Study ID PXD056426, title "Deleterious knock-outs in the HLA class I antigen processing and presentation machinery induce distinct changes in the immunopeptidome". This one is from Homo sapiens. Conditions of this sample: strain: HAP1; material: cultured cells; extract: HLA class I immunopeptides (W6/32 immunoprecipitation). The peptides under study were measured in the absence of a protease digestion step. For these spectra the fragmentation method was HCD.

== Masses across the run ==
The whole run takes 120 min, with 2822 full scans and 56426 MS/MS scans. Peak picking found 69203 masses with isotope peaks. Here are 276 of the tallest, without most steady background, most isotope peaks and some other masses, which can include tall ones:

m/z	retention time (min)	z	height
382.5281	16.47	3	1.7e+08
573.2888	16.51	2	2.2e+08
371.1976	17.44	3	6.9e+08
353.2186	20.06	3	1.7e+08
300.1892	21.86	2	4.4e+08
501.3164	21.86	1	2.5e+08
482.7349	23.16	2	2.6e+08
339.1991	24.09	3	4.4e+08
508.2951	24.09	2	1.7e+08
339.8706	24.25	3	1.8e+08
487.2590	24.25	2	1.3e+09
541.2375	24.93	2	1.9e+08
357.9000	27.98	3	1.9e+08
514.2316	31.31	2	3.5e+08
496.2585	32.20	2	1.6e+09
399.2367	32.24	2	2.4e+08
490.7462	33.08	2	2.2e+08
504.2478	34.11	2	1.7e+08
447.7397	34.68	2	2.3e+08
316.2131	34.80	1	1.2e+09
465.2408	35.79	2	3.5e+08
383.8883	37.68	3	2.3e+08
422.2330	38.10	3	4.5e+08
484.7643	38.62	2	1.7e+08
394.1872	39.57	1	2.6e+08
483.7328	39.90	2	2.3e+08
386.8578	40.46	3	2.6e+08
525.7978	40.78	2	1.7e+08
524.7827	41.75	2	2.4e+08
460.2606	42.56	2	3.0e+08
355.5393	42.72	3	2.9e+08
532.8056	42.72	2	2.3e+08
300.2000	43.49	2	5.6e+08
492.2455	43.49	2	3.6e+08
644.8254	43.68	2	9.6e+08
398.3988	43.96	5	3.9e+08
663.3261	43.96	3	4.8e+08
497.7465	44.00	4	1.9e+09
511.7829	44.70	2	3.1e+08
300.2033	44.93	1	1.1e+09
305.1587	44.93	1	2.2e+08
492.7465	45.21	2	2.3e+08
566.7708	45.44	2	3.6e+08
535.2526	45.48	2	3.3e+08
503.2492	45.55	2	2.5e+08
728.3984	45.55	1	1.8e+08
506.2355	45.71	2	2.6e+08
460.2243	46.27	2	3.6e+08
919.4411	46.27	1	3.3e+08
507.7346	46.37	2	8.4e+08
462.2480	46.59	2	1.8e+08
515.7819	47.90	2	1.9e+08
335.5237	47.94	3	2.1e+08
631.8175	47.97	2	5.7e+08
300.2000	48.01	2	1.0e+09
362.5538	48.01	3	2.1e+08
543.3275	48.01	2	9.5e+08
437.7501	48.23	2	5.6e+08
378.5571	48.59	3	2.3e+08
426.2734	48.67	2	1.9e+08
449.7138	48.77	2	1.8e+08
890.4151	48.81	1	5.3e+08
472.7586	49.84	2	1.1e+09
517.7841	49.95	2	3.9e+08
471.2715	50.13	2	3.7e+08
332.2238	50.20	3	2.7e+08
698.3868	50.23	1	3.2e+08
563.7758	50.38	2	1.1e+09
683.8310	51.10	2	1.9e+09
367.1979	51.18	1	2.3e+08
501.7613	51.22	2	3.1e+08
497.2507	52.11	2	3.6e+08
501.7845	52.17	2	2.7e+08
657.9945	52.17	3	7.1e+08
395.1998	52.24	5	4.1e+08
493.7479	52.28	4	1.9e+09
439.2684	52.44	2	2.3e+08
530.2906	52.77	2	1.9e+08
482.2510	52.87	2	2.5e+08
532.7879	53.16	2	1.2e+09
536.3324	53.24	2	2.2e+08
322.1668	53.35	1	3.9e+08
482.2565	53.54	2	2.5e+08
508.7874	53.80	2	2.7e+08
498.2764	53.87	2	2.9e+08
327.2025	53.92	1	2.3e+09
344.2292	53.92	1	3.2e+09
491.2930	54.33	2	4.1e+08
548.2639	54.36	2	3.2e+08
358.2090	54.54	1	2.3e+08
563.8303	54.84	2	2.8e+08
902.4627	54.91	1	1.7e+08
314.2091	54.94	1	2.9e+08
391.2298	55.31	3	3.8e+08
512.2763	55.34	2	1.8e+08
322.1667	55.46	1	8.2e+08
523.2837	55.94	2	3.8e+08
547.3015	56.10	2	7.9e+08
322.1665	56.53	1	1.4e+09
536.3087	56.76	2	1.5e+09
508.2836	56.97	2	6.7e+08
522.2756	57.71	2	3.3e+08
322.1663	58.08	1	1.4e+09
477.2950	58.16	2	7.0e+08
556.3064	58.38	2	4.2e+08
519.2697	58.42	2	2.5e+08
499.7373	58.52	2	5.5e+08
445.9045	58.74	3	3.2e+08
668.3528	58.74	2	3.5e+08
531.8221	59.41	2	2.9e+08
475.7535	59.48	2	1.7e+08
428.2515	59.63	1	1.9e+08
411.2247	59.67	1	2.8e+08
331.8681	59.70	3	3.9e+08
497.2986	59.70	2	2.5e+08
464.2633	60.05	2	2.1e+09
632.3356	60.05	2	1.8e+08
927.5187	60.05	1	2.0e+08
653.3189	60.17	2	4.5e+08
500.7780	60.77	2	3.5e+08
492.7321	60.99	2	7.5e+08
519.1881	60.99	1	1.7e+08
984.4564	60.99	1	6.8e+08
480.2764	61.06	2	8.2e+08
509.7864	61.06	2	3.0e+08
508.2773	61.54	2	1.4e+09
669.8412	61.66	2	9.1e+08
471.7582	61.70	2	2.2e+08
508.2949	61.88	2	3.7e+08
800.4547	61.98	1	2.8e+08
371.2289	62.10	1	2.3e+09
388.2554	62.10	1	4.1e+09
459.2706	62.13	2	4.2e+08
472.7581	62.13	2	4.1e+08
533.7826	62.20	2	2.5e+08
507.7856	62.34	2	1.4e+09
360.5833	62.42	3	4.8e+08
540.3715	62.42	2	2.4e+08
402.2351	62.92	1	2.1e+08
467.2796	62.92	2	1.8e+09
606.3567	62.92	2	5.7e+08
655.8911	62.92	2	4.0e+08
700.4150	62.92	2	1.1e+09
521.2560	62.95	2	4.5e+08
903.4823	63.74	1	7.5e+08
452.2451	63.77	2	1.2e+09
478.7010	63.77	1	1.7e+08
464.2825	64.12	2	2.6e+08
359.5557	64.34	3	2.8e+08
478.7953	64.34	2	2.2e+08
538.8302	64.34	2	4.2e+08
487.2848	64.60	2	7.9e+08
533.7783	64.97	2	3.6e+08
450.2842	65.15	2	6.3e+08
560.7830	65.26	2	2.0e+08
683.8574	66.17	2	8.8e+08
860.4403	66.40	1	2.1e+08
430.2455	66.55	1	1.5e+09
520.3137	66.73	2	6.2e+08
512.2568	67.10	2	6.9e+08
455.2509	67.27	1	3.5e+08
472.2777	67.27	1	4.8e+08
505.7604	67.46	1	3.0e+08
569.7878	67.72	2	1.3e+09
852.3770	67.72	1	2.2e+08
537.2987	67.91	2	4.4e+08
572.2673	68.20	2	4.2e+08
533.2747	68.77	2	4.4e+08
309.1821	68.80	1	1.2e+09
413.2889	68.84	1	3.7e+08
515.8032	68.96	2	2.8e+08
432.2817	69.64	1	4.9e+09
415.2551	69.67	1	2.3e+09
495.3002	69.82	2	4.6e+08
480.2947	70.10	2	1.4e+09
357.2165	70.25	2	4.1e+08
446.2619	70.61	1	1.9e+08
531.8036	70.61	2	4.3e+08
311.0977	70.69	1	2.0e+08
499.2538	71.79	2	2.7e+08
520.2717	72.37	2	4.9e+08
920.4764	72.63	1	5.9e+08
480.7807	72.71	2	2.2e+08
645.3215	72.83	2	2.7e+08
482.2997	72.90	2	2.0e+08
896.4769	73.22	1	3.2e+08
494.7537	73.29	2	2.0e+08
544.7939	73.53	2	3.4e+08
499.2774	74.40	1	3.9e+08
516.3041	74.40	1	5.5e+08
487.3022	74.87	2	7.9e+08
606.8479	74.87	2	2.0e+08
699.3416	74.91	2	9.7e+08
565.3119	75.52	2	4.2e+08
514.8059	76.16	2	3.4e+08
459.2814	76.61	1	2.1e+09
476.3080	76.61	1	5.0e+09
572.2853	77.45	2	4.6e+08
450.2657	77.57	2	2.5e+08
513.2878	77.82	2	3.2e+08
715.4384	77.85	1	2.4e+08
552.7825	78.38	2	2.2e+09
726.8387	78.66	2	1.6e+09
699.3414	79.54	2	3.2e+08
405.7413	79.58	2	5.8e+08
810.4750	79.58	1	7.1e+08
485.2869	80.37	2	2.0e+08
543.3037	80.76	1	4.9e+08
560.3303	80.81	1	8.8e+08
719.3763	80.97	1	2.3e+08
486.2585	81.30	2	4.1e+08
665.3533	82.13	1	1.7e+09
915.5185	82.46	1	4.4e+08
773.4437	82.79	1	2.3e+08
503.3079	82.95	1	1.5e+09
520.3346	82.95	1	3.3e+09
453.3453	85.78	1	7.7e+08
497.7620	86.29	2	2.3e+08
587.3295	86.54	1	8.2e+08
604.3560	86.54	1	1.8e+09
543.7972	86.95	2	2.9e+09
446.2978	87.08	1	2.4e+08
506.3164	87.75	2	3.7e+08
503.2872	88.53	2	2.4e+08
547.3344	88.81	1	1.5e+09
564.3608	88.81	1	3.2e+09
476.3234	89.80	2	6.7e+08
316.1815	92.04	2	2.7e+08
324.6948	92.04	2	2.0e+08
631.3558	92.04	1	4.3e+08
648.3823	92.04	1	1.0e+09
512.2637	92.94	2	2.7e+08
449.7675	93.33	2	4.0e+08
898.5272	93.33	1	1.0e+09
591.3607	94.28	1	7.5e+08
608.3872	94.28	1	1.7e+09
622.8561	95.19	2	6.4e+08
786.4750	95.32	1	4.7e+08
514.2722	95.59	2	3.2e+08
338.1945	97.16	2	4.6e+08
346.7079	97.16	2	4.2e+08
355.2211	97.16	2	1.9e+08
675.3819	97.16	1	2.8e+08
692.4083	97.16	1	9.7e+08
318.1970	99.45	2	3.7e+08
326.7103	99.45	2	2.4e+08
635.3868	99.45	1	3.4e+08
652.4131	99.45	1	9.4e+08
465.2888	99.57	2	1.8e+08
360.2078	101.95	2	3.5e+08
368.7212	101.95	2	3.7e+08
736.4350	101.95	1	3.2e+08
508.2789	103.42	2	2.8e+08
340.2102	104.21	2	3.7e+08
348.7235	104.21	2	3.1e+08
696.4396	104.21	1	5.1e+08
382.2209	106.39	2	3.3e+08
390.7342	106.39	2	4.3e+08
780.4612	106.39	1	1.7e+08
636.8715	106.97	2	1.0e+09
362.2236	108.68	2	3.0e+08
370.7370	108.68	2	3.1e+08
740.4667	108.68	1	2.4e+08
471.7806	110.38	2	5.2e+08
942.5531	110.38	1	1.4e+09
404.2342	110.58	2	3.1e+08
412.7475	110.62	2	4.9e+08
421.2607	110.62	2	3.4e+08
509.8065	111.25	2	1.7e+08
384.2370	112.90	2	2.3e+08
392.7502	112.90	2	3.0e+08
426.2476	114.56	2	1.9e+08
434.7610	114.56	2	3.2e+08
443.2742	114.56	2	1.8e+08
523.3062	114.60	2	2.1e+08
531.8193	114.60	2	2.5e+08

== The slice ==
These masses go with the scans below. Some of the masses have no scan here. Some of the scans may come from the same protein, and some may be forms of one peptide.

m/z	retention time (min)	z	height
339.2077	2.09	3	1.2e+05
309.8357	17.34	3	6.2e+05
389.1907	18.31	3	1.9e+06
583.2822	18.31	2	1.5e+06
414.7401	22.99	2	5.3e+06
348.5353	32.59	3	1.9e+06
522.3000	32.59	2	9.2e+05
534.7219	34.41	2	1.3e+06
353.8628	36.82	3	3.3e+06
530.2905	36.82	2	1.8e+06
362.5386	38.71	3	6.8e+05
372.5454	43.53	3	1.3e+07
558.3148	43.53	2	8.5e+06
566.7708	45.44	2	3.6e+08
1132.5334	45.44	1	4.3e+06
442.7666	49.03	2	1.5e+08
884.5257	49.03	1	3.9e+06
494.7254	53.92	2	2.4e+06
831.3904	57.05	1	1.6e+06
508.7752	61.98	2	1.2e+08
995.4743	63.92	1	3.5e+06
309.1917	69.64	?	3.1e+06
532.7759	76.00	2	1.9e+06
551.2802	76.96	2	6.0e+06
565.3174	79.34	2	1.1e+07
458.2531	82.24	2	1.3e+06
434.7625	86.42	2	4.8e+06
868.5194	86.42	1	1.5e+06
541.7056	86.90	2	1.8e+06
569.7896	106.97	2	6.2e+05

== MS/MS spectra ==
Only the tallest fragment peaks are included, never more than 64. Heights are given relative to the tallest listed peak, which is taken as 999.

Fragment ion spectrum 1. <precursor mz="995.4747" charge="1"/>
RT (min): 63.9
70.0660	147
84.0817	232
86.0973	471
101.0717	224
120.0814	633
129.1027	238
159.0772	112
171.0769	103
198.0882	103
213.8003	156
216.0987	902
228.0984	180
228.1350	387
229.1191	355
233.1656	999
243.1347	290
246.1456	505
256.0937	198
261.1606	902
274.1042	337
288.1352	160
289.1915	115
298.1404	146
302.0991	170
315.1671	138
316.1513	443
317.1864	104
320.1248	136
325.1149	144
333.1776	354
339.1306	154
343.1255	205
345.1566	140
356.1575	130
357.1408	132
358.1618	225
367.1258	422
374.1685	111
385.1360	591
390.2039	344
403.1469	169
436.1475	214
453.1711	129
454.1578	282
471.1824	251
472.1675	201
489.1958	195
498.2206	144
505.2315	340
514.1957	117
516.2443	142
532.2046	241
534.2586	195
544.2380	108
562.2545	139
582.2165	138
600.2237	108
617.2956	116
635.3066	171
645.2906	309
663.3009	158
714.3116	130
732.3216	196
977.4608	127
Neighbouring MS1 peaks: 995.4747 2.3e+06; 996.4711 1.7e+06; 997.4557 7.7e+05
ID: FLEDGTSQV
Reliability: 0.99
Source protein: MAP7 domain-containing protein 3 (MAP7D3, Q8IWC1)
Interpreted peaks: 233.1656: a2, 261.1606: b2, 120.0814: immonium F, 246.1456: y2, 86.0973: immonium L/I, 228.1350: y2-H2O, 333.1776: y3, 390.2039: b3, 505.2315: b4, 274.1042: int(DGT), 645.2906: b6-H2O, 358.1618: int(LED), 101.0717: immonium Q, 256.0937: int(DGT-H2O), 732.3216: b7-H2O, 534.2586: a5, 635.3066: a6, 302.0991: int(EDG), 403.1469: int(EDGT), 663.3009: b6, 562.2545: b5, 315.1671: y3-H2O, 977.4608: parent-H2O, 374.1685: int(GTSQ), 544.2380: b5-H2O

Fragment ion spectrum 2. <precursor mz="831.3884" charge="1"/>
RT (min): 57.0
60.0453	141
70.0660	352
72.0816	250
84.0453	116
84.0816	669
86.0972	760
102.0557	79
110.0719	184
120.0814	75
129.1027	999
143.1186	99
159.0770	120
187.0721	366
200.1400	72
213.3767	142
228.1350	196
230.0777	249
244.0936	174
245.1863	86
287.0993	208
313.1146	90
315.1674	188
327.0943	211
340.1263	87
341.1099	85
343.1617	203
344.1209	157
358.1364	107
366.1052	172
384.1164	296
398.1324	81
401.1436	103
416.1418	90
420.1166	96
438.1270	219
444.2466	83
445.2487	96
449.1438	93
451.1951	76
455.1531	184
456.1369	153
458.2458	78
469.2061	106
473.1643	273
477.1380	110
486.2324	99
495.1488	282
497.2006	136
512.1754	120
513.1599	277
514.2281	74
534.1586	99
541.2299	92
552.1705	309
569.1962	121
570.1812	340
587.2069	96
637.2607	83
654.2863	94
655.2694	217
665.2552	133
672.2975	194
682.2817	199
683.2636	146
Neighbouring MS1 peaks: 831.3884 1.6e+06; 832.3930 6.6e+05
ID: GEGNDGGIL
Reliability: 0.99
Source protein: Double-strand-break repair protein rad21 homolog (RAD21, O60216)
Interpreted peaks: 86.0972: immonium L/I, 187.0721: b2, 570.1812: b7-NH3, 513.1599: b6-NH3, 473.1643: b5, 230.0777: int(DGG), 287.0993: int(GND), 343.1617: int(DGGI), 682.2817: b8-H2O, 228.1350: int(GGI), 455.1531: b5-H2O, 244.0936: b3, 344.1209: int(GNDG), 456.1369: b5-NH3, 683.2636: b8-NH3, 569.1962: b7-H2O, 512.1754: b6-H2O, 159.0770: a2, 84.0453: immonium E-H2O, 358.1364: b4, 587.2069: b7, 416.1418: int(EGND), 340.1263: b4-H2O, 245.1863: y2, 341.1099: b4-NH3, 102.0557: immonium E

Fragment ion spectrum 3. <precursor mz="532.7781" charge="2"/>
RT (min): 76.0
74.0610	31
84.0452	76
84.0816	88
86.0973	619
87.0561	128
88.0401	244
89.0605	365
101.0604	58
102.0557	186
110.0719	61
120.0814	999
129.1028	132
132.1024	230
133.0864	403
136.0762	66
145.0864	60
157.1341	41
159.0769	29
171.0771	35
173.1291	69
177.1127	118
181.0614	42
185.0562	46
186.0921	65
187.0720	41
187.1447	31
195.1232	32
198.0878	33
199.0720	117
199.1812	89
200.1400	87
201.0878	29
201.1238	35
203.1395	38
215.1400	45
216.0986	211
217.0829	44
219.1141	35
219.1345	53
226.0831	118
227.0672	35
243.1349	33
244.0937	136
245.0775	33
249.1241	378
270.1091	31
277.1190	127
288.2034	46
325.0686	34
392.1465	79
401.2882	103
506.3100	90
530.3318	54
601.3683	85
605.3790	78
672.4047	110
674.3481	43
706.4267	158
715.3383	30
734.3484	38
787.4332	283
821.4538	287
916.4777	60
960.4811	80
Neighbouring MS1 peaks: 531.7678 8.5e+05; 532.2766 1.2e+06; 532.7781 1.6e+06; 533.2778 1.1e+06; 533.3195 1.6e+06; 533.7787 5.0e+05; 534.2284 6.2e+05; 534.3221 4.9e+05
ID: NEDTVRFAL
Reliability: 0.90
Source protein: Proline dehydrogenase 1, mitochondrial (PRODH, O43272)
Interpreted peaks: 120.0814: immonium F, 86.0973: immonium L/I, 821.4538: y7, 88.0401: immonium D, 132.1024: y1, 216.0986: a2, 102.0557: immonium E, 706.4267: y6, 244.0937: b2, 87.0561: a1, 226.0831: b2-H2O, 199.0720: int(DT-H2O), 506.3100: y4, 605.3790: y5, 84.0452: immonium E-H2O, 173.1291: int(TV-CO), 217.0829: int(DT), 203.1395: y2, 201.1238: int(TV), 219.1141: int(FA), 227.0672: b2-NH3, 245.0775: int(ED), 74.0610: immonium T, 715.3383: b6

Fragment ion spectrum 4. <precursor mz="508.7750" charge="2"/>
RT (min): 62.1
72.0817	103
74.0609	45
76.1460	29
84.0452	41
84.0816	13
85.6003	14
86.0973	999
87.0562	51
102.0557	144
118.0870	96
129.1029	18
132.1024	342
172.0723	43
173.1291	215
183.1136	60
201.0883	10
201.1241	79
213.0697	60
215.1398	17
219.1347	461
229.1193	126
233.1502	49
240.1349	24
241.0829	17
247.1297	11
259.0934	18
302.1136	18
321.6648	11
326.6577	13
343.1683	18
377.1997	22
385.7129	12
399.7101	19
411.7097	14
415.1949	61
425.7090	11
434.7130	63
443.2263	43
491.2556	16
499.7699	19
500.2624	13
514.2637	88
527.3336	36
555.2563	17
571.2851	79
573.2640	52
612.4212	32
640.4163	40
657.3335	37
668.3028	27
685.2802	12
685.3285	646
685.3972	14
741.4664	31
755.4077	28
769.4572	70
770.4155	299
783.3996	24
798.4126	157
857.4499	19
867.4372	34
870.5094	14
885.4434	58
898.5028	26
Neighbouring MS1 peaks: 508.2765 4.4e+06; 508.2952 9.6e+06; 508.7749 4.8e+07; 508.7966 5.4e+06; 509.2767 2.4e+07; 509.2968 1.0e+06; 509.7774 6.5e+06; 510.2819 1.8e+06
ID: REEVGNISI
Reliability: 0.99
Source protein: Double-strand-break repair protein rad21 homolog (RAD21, O60216)
Interpreted peaks: 86.0973: immonium L/I, 685.3285: b6, 219.1347: y2, 132.1024: y1, 770.4155: a7, 798.4126: b7, 102.0557: immonium E, 229.1193: int(EV), 72.0817: immonium V, 514.2637: b4, 571.2851: b5, 201.1241: y2-H2O, 434.7130: b8-NH3²⁺, 415.1949: b3, 885.4434: b8, 87.0562: immonium N, 172.0723: int(GN), 443.2263: b8²⁺, 84.0452: immonium E-H2O, 657.3335: a6, 867.4372: b8-H2O, 668.3028: b6-NH3, 857.4499: a8, 399.7101: b7²⁺, 499.7699: parent-H2O²⁺, 259.0934: int(EE), 343.1683: b6²⁺, 241.0829: int(EE-H2O), 500.2624: parent-NH3²⁺

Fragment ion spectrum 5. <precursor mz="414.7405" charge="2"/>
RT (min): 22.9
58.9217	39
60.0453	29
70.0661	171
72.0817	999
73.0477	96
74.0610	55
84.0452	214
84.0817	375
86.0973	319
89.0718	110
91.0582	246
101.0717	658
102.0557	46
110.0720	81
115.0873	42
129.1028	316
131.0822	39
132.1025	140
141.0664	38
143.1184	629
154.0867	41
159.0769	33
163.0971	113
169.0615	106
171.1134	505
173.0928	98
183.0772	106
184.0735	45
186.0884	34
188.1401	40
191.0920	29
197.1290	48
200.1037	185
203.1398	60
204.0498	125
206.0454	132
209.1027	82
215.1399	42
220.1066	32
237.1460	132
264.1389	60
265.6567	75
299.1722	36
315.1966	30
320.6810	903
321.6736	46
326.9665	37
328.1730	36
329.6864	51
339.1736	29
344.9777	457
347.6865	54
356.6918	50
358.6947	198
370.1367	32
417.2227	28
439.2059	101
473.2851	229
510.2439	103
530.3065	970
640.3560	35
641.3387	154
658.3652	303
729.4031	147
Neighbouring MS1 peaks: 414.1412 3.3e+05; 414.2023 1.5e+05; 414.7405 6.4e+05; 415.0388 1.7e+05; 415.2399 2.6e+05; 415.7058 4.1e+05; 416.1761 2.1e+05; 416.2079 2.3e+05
ID: VAQGGGRAL
Reliability: 0.99
Source protein: Protein unc-45 homolog A (UNC45A, Q9H3U1)
Interpreted peaks: 72.0817: immonium V, 530.3065: y6, 101.0717: immonium Q, 143.1184: a2, 171.1134: b2, 86.0973: immonium L/I, 658.3652: y7, 473.2851: y5, 84.0452: immonium Q-NH3, 200.1037: int(AQ), 641.3387: y7-NH3, 729.4031: y8, 132.1025: y1, 237.1460: y5²⁺, 265.6567: y6²⁺, 203.1398: y2, 329.6864: y7²⁺, 356.6918: y8-NH3²⁺, 328.1730: int(GGGR), 299.1722: b3, 186.0884: int(QG)

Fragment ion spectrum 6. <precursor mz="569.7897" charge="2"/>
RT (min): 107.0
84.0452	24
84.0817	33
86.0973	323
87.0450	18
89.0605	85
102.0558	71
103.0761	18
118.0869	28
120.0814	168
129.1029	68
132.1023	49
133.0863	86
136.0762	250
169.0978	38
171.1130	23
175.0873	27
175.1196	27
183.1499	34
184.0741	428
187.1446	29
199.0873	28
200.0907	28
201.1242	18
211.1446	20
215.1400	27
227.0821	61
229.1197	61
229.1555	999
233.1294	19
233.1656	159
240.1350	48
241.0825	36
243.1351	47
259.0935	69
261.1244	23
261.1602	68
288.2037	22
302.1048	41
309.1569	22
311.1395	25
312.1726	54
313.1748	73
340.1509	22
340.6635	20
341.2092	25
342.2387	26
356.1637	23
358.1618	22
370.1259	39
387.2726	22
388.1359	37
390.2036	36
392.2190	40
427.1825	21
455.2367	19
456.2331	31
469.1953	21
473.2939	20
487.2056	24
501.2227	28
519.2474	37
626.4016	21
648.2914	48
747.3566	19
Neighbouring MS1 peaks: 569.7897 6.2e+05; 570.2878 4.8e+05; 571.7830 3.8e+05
ID: FLEEEVYPL
Reliability: 0.99
Source protein: Adenylosuccinate lyase (ADSL, P30566)
Interpreted peaks: 229.1555: y2, 86.0973: immonium L/I, 136.0762: immonium Y, 120.0814: immonium F, 233.1656: a2, 102.0558: immonium E, 259.0935: int(EE), 261.1602: b2, 229.1197: int(EV), 132.1023: y1, 648.2914: b5, 243.1351: int(LE), 392.2190: y3, 370.1259: int(EEE-H2O), 519.2474: b4, 388.1359: int(EEE), 241.0825: int(EE-H2O), 390.2036: b3, 501.2227: int(LEEE), 215.1400: int(LE-CO), 84.0452: immonium E-H2O, 487.2056: int(EEEV), 261.1244: int(YP), 358.1618: int(EEV), 340.1509: int(EEV-H2O), 211.1446: y2-H2O, 233.1294: int(YP-CO), 747.3566: b6, 201.1242: int(EV-CO)

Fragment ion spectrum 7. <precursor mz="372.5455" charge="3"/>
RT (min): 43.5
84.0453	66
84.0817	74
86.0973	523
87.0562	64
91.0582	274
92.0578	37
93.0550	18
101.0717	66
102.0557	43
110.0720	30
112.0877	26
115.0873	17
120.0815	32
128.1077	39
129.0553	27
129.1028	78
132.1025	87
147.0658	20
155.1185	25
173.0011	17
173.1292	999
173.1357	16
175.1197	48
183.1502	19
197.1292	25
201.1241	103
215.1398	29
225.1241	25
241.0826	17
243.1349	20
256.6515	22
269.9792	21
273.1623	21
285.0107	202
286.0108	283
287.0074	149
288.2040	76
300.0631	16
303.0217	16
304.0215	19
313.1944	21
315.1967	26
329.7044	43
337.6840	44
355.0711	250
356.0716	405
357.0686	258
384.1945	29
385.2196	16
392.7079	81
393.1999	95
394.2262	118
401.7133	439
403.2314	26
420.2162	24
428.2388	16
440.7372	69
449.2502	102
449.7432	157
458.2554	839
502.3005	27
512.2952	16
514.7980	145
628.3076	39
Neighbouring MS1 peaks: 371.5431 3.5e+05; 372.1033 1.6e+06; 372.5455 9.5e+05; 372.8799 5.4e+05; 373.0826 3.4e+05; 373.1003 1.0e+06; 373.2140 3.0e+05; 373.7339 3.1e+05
ID: SLQERVDRL
Reliability: 0.99
Source protein: Actin-binding protein WASF1 (WASF1, Q92558)
Interpreted peaks: 173.1292: a2, 458.2554: y7²⁺, 86.0973: immonium L/I, 449.7432: y7-NH3²⁺, 514.7980: y8²⁺, 394.2262: y6²⁺, 201.1241: b2, 449.2502: y7-H2O²⁺, 132.1025: y1, 288.2040: y2, 101.0717: immonium Q, 84.0453: immonium E-H2O, 102.0557: immonium E, 329.7044: y5²⁺, 502.3005: y4, 112.0877: immonium R-NH3, 403.2314: y3, 385.2196: y3-H2O

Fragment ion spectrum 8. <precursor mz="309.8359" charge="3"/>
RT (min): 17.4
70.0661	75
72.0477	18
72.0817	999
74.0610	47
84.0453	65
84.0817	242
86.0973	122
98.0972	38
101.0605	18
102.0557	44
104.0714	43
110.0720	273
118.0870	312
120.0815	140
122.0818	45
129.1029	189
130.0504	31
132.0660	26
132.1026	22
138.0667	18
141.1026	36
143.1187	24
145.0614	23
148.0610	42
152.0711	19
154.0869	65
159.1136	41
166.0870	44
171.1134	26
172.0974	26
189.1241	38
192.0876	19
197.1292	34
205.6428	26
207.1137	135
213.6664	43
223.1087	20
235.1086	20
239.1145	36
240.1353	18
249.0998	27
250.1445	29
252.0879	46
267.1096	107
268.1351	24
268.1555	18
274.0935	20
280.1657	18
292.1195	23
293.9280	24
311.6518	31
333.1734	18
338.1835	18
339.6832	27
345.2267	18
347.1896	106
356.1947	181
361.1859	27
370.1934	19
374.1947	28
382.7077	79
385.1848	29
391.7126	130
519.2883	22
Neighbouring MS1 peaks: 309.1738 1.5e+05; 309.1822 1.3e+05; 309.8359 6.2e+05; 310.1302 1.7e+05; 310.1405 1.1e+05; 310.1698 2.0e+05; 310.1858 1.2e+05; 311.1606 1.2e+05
ID: HETKGSVAV
Reliability: 0.70
Source protein: Probable RNA-binding protein 19 (RBM19, Q9Y4C8), if the peptide is right
Interpreted peaks: 72.0817: immonium V, 118.0870: y1, 110.0720: immonium H, 84.0817: immonium K-NH3, 267.1096: b2, 84.0453: immonium E-H2O, 74.0610: immonium T, 102.0557: immonium E, 189.1241: y2, 239.1145: a2, 311.6518: b6-H2O²⁺, 361.1859: b7-H2O²⁺, 249.0998: b2-H2O, 171.1134: y2-H2O, 268.1351: b5-H2O²⁺, 145.0614: int(GS), 370.1934: b7²⁺

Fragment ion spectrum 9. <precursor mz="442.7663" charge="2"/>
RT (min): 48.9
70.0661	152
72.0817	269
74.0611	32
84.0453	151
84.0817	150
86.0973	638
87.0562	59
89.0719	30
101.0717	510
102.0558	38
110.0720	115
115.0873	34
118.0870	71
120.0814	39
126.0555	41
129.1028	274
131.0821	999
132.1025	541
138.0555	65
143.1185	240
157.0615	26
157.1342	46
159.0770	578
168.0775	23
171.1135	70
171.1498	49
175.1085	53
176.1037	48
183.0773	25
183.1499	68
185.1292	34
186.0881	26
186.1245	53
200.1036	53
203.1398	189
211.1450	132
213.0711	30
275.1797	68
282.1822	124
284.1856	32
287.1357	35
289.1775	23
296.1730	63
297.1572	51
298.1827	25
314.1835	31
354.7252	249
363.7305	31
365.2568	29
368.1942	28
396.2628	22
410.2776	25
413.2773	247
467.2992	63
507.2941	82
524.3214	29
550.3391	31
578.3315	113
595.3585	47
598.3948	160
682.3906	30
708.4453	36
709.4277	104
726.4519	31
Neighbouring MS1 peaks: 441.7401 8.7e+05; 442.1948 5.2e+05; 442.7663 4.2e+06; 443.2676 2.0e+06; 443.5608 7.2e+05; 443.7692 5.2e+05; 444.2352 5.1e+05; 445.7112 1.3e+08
ID: SAQGKPLAL
Reliability: 0.99
Source protein: Ran GTPase-activating protein 1 (RANGAP1, P46060)
Interpreted peaks: 131.0821: a2, 86.0973: immonium L/I, 159.0770: b2, 132.1025: y1, 101.0717: immonium Q, 413.2773: y4, 203.1398: y2, 598.3948: y6, 70.0661: immonium P, 84.0453: immonium Q-NH3, 84.0817: immonium K-NH3, 211.1450: int(PL), 282.1822: int(PLA), 709.4277: y7-NH3, 183.1499: int(PL-CO), 186.1245: int(GK), 200.1036: int(AQ), 287.1357: b3, 185.1292: y2-H2O, 363.7305: y7²⁺, 314.1835: int(QGK), 726.4519: y7, 682.3906: b7, 186.0881: int(QG), 410.2776: int(KPLA), 396.2628: int(GKPL)

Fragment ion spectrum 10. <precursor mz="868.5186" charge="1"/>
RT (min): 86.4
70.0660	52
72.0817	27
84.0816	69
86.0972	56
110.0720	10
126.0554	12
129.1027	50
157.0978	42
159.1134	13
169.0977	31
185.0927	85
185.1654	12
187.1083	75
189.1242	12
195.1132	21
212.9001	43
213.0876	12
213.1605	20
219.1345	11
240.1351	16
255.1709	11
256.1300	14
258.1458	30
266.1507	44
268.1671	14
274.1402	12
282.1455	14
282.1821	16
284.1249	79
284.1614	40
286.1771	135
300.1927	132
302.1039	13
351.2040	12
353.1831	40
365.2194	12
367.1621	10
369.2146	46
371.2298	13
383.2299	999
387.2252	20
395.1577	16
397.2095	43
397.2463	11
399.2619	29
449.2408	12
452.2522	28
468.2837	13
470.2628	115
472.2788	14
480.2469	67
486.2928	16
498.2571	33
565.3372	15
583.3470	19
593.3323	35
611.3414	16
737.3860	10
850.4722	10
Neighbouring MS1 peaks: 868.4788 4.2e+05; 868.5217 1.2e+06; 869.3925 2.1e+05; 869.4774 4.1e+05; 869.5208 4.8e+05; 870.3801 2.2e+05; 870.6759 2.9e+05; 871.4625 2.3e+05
ID: SVLVSPPAV
Reliability: 0.90
Other possibilities: ALTPSLPGL, 0.05
The evidence is split between these peptides.
Source protein: Krueppel-like factor 10 (KLF10, Q13118)
Interpreted peaks, taking the likeliest candidate: 383.2299: y4, 286.1771: y3, 300.1927: b3, 470.2628: y5, 185.0927: int(SP), 187.1083: b2, 86.0972: immonium L/I, 70.0660: immonium P, 266.1507: int(PPA), 157.0978: int(SP-CO), 353.1831: int(SPPA), 284.1614: int(VSP), 169.0977: int(PA), 399.2619: b4, 452.2522: y5-H2O, 72.0817: immonium V, 195.1132: int(PP), 213.1605: int(VL), 583.3470: b6, 486.2928: b5, 565.3372: b6-H2O, 282.1455: int(SPP), 268.1671: y3-H2O, 468.2837: b5-H2O, 159.1134: a2, 189.1242: y2, 365.2194: y4-H2O, 185.1654: int(VL-CO), 397.2463: int(LVSP)

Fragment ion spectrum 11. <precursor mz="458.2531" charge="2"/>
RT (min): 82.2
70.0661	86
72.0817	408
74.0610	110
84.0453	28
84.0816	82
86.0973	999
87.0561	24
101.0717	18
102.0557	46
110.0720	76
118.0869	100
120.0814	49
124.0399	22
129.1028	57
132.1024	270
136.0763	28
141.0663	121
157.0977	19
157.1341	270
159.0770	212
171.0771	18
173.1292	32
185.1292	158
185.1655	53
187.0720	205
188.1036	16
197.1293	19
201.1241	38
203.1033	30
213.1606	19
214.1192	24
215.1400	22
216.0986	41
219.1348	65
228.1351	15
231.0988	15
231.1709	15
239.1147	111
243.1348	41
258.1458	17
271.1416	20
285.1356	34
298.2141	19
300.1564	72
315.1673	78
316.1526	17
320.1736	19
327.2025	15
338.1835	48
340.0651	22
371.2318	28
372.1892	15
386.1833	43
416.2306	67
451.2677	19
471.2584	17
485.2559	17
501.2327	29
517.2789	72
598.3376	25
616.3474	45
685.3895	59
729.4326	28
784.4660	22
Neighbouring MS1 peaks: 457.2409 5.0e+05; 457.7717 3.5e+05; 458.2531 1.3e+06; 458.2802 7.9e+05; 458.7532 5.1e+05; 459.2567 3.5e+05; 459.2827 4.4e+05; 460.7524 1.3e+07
ID: GELVTHFL
Reliability: 0.98
Source protein: Transport and Golgi organization protein 2 homolog (TANGO2, Q6ICL3)
Interpreted peaks: 86.0973: immonium L/I, 72.0817: immonium V, 132.1024: y1, 159.0770: a2, 187.0720: b2, 239.1147: int(TH), 74.0610: immonium T, 110.0720: immonium H, 517.2789: y4, 300.1564: b3, 416.2306: y3, 185.1655: int(LV-CO), 120.0814: immonium F, 338.1835: int(VTH), 102.0557: immonium E, 616.3474: y5, 386.1833: int(THF), 243.1348: int(EL), 201.1241: int(VT), 285.1356: int(HF), 173.1292: int(VT-CO), 84.0453: immonium E-H2O, 729.4326: y6, 598.3376: y5-H2O, 215.1400: int(EL-CO), 213.1606: int(LV), 320.1736: int(VTH-H2O), 451.2677: int(LVTH), 485.2559: int(VTHF)

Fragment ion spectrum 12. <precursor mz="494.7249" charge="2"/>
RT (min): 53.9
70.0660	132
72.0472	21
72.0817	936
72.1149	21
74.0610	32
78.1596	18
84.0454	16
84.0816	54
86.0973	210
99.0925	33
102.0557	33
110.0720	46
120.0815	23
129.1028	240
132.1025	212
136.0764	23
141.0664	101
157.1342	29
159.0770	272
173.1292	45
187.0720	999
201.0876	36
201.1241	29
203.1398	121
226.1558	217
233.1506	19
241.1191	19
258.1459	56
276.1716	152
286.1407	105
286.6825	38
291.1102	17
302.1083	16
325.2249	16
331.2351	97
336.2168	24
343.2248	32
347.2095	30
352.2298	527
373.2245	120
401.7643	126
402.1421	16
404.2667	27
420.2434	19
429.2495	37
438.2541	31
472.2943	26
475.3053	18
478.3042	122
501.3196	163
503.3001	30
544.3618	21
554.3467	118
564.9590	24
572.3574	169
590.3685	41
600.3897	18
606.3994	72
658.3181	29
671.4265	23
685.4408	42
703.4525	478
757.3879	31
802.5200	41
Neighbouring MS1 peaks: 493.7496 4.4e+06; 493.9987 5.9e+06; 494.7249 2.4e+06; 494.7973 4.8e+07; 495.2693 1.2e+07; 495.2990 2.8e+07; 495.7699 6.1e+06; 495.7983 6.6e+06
ID: not identified
A peptide near this m/z would explain some peaks: GEVPKFKAL [z=2] - 132.1025: y1, 187.0720: b2, 203.1398: y2, 286.1407: b3, 331.2351: y3, 478.3042: y4, 606.3994: y5, 703.4525: y6, 802.5200: y7

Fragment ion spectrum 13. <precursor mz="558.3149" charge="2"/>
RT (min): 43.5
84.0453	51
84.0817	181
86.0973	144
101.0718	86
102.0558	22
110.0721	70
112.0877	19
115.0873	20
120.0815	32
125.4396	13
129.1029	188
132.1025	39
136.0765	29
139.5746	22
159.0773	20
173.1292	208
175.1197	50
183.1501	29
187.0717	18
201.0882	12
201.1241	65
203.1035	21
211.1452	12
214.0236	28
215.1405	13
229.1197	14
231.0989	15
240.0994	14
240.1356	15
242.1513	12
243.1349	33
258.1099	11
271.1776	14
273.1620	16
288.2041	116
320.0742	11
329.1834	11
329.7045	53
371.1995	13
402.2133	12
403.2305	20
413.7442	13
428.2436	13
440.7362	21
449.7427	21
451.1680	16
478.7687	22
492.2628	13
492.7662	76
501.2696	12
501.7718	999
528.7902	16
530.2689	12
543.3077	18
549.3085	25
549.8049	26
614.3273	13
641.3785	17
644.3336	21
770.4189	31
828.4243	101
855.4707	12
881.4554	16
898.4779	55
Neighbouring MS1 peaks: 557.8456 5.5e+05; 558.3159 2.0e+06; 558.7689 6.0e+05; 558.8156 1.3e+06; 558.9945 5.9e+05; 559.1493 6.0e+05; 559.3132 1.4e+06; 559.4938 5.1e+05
Same neutral mass as scan 7, in a different charge state and at about the same time. Shared peaks include that scan's b2, y1, y2, y3 and y5²⁺.
ID: SLQERVDRL
Reliability: 0.99
Source protein: Actin-binding protein WASF1 (WASF1, Q92558)
Interpreted peaks: 173.1292: a2, 86.0973: immonium L/I, 288.2041: y2, 828.4243: b7, 101.0718: immonium Q, 492.7662: b8²⁺, 201.1241: b2, 898.4779: y7-NH3, 329.7045: y5²⁺, 84.0453: immonium E-H2O, 132.1025: y1, 770.4189: y6-NH3, 549.8049: parent-NH3²⁺, 549.3085: parent-H2O²⁺, 102.0558: immonium E, 449.7427: y7-NH3²⁺, 403.2305: y3, 112.0877: immonium R-NH3, 641.3785: y5-NH3, 271.1776: y2-NH3, 614.3273: b5, 329.1834: b3

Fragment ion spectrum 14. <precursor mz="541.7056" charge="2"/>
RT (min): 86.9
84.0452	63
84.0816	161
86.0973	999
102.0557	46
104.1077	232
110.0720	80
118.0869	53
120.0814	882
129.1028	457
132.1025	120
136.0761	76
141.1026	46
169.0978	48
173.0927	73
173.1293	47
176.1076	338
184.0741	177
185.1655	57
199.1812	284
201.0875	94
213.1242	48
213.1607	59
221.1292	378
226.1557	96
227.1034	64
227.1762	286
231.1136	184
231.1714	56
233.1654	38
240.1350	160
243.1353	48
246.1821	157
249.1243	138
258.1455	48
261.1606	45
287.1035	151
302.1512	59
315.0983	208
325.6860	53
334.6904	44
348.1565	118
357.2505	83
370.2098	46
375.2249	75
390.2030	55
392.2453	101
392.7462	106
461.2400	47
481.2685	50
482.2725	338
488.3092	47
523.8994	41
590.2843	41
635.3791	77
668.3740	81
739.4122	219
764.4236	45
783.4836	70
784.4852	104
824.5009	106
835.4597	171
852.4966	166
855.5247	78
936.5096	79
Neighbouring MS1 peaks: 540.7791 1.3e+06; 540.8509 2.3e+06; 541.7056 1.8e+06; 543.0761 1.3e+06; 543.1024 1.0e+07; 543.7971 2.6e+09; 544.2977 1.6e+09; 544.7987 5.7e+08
ID: not identified

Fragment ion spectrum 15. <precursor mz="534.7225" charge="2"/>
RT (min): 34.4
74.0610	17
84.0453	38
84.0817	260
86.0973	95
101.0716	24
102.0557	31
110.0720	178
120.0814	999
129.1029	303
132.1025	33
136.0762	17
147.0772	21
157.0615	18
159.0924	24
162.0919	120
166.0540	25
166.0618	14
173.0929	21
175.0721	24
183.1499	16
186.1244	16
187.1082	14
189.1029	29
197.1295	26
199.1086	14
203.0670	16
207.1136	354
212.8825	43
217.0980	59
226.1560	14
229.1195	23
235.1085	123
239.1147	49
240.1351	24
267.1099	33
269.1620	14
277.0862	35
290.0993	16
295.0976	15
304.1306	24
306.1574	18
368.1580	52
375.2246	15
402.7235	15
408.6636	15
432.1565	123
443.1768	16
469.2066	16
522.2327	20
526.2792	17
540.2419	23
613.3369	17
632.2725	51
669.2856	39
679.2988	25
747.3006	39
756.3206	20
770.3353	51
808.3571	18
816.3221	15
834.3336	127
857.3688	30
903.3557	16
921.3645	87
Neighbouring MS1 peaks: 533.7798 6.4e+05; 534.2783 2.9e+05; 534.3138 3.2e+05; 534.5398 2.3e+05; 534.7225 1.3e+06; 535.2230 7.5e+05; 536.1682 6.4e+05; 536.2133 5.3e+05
ID: FSSDVTHEM(+15.99)
Reliability: 0.99
Source protein: Inositol-pentakisphosphate 2-kinase (IPPK, Q9H8X2)
Interpreted peaks: 120.0814: immonium F, 207.1136: a2, 110.0720: immonium H, 834.3336: y7, 235.1085: b2, 432.1565: y3, 921.3645: y8, 217.0980: b2-H2O, 368.1580: y3-CH4SO, 770.3353: y7-CH4SO, 632.2725: y5, 239.1147: int(TH), 747.3006: y6, 84.0453: immonium E-H2O, 277.0862: y2-H2O, 267.1099: int(HE), 102.0557: immonium E, 857.3688: y8-CH4SO, 166.0540: y1, 175.0721: int(SS), 304.1306: b3-H2O, 147.0772: int(SS-CO), 157.0615: int(SS-H2O), 74.0610: immonium T, 203.0670: int(SD), 469.2066: y4-CH4SO, 903.3557: y8-H2O, 290.0993: int(SSD), 295.0976: y2, 408.6636: y7-H2O²⁺, 816.3221: y7-H2O

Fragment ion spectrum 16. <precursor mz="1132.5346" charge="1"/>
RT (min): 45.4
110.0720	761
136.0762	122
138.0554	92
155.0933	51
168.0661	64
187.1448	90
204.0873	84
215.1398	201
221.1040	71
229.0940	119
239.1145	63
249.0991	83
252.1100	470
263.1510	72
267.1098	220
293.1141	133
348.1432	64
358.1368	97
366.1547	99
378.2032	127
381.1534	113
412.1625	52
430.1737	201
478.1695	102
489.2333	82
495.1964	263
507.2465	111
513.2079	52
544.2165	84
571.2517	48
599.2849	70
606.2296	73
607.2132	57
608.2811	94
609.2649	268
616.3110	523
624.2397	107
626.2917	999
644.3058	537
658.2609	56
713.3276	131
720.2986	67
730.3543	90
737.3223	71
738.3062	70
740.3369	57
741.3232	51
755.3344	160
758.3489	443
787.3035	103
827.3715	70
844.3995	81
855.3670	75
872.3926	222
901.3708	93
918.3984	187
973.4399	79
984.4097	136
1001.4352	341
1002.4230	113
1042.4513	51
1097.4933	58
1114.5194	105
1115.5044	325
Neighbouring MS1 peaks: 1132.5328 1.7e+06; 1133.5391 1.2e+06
ID: TLYEHNNEL
Reliability: 0.99
Source protein: Aladin (AAAS, Q9NRG9)
Interpreted peaks: 626.2917: y5, 110.0720: immonium H, 644.3058: b5, 616.3110: a5, 252.1100: int(HN), 758.3489: b6, 1001.4352: b8, 1115.5044: parent-NH3, 609.2649: y5-NH3, 495.1964: int(EHNN), 872.3926: b7, 267.1098: int(EH), 430.1737: int(YEH), 215.1398: b2, 918.3984: y7, 755.3344: y6, 984.4097: b8-NH3, 293.1141: int(YE), 378.2032: b3, 136.0762: immonium Y, 229.0940: int(NN), 381.1534: int(EHN), 507.2465: b4, 1114.5194: parent-H2O, 366.1547: int(HNN), 358.1368: int(NNE), 608.2811: y5-H2O, 901.3708: y7-NH3, 187.1448: a2, 730.3543: a6, 544.2165: int(YEHN), 249.0991: int(EH-H2O), 489.2333: y4, 844.3995: a7, 973.4399: a8, 855.3670: b7-NH3, 737.3223: y6-H2O, 738.3062: y6-NH3, 239.1145: int(EH-CO), 740.3369: b6-H2O, 412.1625: int(YEH-H2O), 741.3232: b6-NH3

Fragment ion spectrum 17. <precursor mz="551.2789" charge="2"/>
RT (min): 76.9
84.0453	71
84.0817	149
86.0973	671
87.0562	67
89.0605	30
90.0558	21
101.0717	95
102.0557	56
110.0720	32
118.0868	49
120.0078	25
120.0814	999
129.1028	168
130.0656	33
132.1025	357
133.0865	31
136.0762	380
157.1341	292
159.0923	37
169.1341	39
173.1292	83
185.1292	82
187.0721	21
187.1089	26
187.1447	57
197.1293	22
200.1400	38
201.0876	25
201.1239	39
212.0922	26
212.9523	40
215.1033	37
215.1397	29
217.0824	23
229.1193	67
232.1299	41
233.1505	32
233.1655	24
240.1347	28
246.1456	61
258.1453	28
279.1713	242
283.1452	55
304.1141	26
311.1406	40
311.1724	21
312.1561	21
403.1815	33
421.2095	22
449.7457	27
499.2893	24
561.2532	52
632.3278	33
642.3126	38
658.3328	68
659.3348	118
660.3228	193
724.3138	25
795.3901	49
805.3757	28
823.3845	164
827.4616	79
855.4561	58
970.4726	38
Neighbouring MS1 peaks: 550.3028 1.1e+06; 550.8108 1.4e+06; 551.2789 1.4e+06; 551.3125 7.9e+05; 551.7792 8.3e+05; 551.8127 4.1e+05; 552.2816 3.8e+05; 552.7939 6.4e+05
ID: KESSEVYFL
Reliability: 0.99
Source protein: rRNA methyltransferase 2, mitochondrial (MRM2, Q9UI43)
Interpreted peaks: 120.0814: immonium F, 86.0973: immonium L/I, 136.0762: immonium Y, 132.1025: y1, 279.1713: y2, 660.3228: b6, 823.3845: b7, 84.0817: immonium K-NH3, 84.0453: immonium E-H2O, 229.1193: int(EV), 102.0557: immonium E, 283.1452: int(YF-CO), 561.2532: b5, 795.3901: a7, 311.1406: int(YF), 201.1239: int(EV-CO), 642.3126: b6-H2O, 403.1815: int(SSEV), 632.3278: a6, 805.3757: b7-H2O, 258.1453: b2, 240.1347: b2-H2O, 304.1141: int(ESS), 217.0824: int(ES)

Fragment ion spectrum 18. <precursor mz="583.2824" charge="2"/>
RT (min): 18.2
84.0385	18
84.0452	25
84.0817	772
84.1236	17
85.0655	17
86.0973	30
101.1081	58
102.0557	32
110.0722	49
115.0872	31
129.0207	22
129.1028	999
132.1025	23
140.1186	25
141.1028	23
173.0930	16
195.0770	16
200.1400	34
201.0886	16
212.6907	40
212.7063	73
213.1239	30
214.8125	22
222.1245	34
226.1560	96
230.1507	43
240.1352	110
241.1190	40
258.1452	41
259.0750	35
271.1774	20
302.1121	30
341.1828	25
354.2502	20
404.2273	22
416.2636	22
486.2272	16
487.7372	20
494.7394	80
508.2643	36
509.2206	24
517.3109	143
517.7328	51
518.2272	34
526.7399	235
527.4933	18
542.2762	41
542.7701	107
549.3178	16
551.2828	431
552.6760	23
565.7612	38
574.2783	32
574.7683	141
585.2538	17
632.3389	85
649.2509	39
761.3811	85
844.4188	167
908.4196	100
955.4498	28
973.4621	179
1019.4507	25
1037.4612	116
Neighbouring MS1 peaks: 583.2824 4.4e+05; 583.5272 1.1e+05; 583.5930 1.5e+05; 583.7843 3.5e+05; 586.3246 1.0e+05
ID: KEM(+15.99)EDTQRL
Reliability: 0.99
Source protein: SMC5-SMC6 complex localization factor protein 2 (SLF2, Q8IX21)
Interpreted peaks: 84.0817: immonium K-NH3, 551.2828: parent-CH4SO²⁺, 973.4621: y8-CH4SO, 844.4188: y7-CH4SO, 517.3109: y4, 574.7683: parent-NH3²⁺, 1037.4612: y8, 240.1352: b2-H2O, 908.4196: y7, 632.3389: y5, 761.3811: y6, 101.1081: a1, 517.7328: b8²⁺, 230.1507: a2, 258.1452: b2, 241.1190: b2-NH3, 649.2509: b5, 574.2783: parent-H2O²⁺, 102.0557: immonium E, 86.0973: immonium L/I, 341.1828: b3-CH4SO, 84.0452: immonium E-H2O, 1019.4507: y8-H2O, 509.2206: b8-NH3²⁺, 132.1025: y1, 416.2636: y3, 271.1774: y2-NH3, 585.2538: b5-CH4SO

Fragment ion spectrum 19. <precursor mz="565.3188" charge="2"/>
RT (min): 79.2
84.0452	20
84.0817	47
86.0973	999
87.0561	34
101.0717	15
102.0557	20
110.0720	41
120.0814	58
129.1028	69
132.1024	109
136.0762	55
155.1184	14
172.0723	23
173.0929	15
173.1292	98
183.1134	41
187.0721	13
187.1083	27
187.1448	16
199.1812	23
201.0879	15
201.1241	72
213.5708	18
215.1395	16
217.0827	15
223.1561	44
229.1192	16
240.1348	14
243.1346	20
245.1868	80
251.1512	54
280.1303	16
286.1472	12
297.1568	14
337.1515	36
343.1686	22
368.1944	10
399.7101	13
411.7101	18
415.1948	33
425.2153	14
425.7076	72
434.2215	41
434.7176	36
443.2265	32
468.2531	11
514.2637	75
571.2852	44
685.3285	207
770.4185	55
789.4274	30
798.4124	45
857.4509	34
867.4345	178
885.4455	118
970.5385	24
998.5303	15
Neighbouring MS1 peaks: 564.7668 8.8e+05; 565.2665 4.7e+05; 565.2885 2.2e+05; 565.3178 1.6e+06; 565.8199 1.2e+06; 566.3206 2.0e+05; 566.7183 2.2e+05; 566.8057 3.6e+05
Relative to scan 4, this peptide measures about 113.09 Da heavier. Recurring here: that scan's b5, b6, b6²⁺, b7, b7²⁺, b8, b8²⁺ and y1.
ID: REEVGNISIL
Reliability: 0.99
Source protein: Double-strand-break repair protein rad21 homolog (RAD21, O60216)
Interpreted peaks: 86.0973: immonium L/I, 685.3285: b6, 867.4345: b8-H2O, 885.4455: b8, 132.1024: y1, 173.1292: int(IS-CO), 245.1868: y2, 514.2637: b4, 201.1241: int(IS), 770.4185: a7, 798.4124: b7, 571.2852: b5, 183.1134: int(IS-H2O), 434.2215: b8-H2O²⁺, 434.7176: b8-NH3²⁺, 87.0561: immonium N, 857.4509: a8, 415.1948: b3, 443.2265: b8²⁺, 970.5385: a9, 172.0723: int(GN), 343.1686: b6²⁺, 84.0452: immonium E-H2O, 102.0557: immonium E, 229.1192: int(EV), 998.5303: b9, 399.7101: b7²⁺

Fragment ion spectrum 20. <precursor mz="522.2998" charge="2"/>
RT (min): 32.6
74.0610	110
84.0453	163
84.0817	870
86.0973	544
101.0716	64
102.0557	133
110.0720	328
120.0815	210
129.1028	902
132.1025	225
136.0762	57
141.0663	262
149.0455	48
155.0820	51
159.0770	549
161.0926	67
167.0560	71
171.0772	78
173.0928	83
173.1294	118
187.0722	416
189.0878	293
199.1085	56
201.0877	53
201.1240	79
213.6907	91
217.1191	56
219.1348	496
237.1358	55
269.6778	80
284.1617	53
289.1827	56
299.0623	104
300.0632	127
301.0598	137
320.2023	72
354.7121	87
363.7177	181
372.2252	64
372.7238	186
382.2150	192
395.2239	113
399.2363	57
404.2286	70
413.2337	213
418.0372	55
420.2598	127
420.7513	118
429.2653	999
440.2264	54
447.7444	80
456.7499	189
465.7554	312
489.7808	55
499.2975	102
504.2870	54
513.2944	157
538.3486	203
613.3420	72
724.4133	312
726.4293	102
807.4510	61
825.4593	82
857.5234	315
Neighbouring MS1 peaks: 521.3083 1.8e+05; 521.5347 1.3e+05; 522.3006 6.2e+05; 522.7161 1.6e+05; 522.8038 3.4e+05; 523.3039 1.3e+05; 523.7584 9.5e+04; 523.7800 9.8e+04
ID: GEPRVGKTSL
Reliability: 0.99
Source protein: Mitochondrial Rho GTPase 1 (RHOT1, Q8IXI2)
Interpreted peaks: 429.2653: y8²⁺, 84.0817: immonium K-NH3, 159.0770: a2, 86.0973: immonium L/I, 219.1348: y2, 187.0722: b2, 857.5234: y8, 724.4133: b7, 189.0878: int(TS), 132.1025: y1, 413.2337: b8²⁺, 538.3486: int(PRVGK), 456.7499: b9²⁺, 84.0453: immonium E-H2O, 513.2944: parent-H2O²⁺, 102.0557: immonium E, 420.2598: y8-H2O²⁺, 420.7513: y8-NH3²⁺, 74.0610: immonium T, 825.4593: b8, 447.7444: b9-H2O²⁺, 201.1240: y2-H2O, 171.0772: int(TS-H2O), 404.2286: b8-H2O²⁺, 161.0926: int(TS-CO), 372.2252: y7-NH3²⁺, 807.4510: b8-H2O, 440.2264: b4

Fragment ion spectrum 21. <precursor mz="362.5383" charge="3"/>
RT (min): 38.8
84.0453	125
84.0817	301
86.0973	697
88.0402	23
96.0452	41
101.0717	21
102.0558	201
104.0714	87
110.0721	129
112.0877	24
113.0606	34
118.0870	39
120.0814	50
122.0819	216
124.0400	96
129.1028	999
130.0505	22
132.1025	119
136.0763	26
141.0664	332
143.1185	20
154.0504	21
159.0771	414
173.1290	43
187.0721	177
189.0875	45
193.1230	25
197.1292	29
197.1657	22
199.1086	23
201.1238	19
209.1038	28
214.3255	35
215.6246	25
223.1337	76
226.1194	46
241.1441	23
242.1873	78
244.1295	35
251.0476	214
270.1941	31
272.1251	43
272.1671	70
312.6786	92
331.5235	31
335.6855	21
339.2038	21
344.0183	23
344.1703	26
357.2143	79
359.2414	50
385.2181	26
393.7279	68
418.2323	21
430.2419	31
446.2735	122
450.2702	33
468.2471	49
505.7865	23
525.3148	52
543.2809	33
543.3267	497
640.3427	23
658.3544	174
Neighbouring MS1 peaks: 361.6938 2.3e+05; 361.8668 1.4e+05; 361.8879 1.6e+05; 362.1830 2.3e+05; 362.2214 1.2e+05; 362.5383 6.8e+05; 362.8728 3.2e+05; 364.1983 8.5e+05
ID: GELKDPSRAI
Reliability: 0.99
Source protein: Solute carrier family 12 member 9 (SLC12A9, Q9BXP2)
Interpreted peaks: 86.0973: immonium L/I, 543.3267: y5, 159.0771: a2, 84.0817: immonium K-NH3, 102.0558: immonium E, 187.0721: b2, 658.3544: y6, 84.0453: immonium E-H2O, 446.2735: y4, 132.1025: y1, 357.2143: int(LKD), 272.1671: y5²⁺, 393.7279: y7²⁺, 525.3148: y5-H2O, 359.2414: y3, 450.2702: y8²⁺, 543.2809: b5, 385.2181: y7-NH3²⁺, 112.0877: immonium R-NH3, 88.0402: immonium D, 505.7865: y9-H2O²⁺

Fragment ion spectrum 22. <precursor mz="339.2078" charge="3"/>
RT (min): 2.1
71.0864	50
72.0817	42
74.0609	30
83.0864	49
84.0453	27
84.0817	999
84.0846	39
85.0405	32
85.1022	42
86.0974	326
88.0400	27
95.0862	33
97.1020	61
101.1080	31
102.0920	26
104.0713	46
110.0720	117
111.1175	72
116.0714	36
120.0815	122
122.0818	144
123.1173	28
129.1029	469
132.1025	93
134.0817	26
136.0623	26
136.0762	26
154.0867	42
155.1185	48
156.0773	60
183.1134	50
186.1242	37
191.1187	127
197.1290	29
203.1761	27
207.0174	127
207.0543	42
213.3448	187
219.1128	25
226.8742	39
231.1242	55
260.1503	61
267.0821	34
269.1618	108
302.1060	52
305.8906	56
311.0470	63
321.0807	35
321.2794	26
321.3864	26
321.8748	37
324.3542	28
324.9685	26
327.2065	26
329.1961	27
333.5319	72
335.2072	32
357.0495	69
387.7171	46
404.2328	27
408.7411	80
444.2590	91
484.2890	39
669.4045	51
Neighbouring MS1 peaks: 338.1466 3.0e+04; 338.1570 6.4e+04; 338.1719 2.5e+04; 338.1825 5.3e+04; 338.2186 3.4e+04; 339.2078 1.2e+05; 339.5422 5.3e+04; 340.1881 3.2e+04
ID: KAFGKSKHL
Reliability: 0.99
Source protein: Zinc finger protein 460 (ZNF460, Q14592)
Interpreted peaks: 84.0817: immonium K-NH3, 86.0974: immonium L/I, 120.0815: immonium F, 110.0720: immonium H, 269.1618: y2, 132.1025: y1, 444.2590: y8²⁺, 408.7411: y7²⁺, 333.5319: parent-NH3³⁺, 669.4045: y6, 183.1134: b2-NH3, 484.2890: y4, 335.2072: y6²⁺, 101.1080: a1, 329.1961: b3-H2O, 404.2328: b4

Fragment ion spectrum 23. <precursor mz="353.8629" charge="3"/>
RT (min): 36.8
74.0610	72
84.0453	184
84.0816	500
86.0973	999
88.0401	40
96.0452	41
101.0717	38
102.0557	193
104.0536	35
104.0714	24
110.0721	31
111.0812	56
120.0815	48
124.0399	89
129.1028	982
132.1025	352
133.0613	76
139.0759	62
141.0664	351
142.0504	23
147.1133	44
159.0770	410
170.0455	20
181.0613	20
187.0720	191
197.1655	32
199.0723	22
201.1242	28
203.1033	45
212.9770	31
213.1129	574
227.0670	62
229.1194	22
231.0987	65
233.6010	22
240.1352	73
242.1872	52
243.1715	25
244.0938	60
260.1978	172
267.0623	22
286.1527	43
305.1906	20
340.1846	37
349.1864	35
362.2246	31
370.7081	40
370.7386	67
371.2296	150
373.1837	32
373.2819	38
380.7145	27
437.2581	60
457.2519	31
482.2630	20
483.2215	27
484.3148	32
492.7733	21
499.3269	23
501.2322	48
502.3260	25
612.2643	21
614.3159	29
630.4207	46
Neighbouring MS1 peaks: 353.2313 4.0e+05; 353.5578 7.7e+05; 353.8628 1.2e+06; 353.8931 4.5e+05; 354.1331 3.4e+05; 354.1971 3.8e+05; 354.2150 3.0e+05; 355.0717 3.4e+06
ID: GEDQKEIKI
Reliability: 0.99
Source protein: Dynactin subunit 4 (DCTN4, Q9UJW0)
Interpreted peaks: 86.0973: immonium L/I, 84.0816: immonium K-NH3, 159.0770: a2, 132.1025: y1, 102.0557: immonium E, 187.0720: b2, 84.0453: immonium E-H2O, 260.1978: y2, 371.2296: y6-NH3²⁺, 370.7386: y6-H2O²⁺, 437.2581: y7²⁺, 242.1872: y2-H2O, 501.2322: int(EDQK), 630.4207: y5, 88.0401: immonium D, 101.0717: immonium Q, 373.2819: y3, 484.3148: y4-H2O, 243.1715: y2-NH3, 502.3260: y4, 499.3269: int(KEIK), 492.7733: y8-H2O²⁺

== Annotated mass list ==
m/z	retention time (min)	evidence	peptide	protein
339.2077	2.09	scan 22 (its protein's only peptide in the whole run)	KAFGKSKHL	ZNF460 (rests on one peptide)
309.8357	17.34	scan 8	HETKGSVAV (uncertain)	RBM19, if the peptide is right
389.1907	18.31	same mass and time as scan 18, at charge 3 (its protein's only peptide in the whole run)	KEM(+15.99)EDTQRL	SLF2 (rests on one peptide)
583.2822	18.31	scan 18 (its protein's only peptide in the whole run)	KEM(+15.99)EDTQRL	SLF2 (rests on one peptide)
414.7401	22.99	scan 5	VAQGGGRAL	UNC45A
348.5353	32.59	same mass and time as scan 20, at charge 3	GEPRVGKTSL	RHOT1
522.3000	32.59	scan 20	GEPRVGKTSL	RHOT1
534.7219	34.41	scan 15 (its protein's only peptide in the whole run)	FSSDVTHEM(+15.99)	IPPK (rests on one peptide)
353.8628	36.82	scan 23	GEDQKEIKI	DCTN4
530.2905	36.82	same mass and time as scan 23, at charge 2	GEDQKEIKI	DCTN4
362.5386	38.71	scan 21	GELKDPSRAI	SLC12A9
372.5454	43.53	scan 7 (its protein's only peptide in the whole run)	SLQERVDRL	WASF1 (rests on one peptide)
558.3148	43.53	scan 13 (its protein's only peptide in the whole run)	SLQERVDRL	WASF1 (rests on one peptide)
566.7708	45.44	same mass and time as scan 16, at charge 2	TLYEHNNEL	AAAS
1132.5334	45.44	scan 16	TLYEHNNEL	AAAS
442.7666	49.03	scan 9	SAQGKPLAL	RANGAP1
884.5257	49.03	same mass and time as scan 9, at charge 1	SAQGKPLAL	RANGAP1
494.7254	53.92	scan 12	unassigned	-
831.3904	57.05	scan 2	GEGNDGGIL	RAD21
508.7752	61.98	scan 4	REEVGNISI	RAD21
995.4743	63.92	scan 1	FLEDGTSQV	MAP7D3
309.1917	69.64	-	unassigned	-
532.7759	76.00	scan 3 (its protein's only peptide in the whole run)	NEDTVRFAL	PRODH (rests on one peptide)
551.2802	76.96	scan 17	KESSEVYFL	MRM2
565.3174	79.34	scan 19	REEVGNISIL	RAD21
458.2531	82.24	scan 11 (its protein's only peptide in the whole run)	GELVTHFL	TANGO2 (rests on one peptide)
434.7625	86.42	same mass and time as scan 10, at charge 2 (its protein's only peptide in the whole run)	SVLVSPPAV	KLF10 (rests on one peptide)
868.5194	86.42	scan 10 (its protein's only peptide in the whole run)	SVLVSPPAV	KLF10 (rests on one peptide)
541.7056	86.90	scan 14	unassigned	-
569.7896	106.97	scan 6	FLEEEVYPL	ADSL

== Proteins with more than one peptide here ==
- Scans 2, 4 and 19: 3 peptides of Double-strand-break repair protein rad21 homolog (RAD21, O60216). These scans cover residues 146-155 and 221-229 of its 631 residues.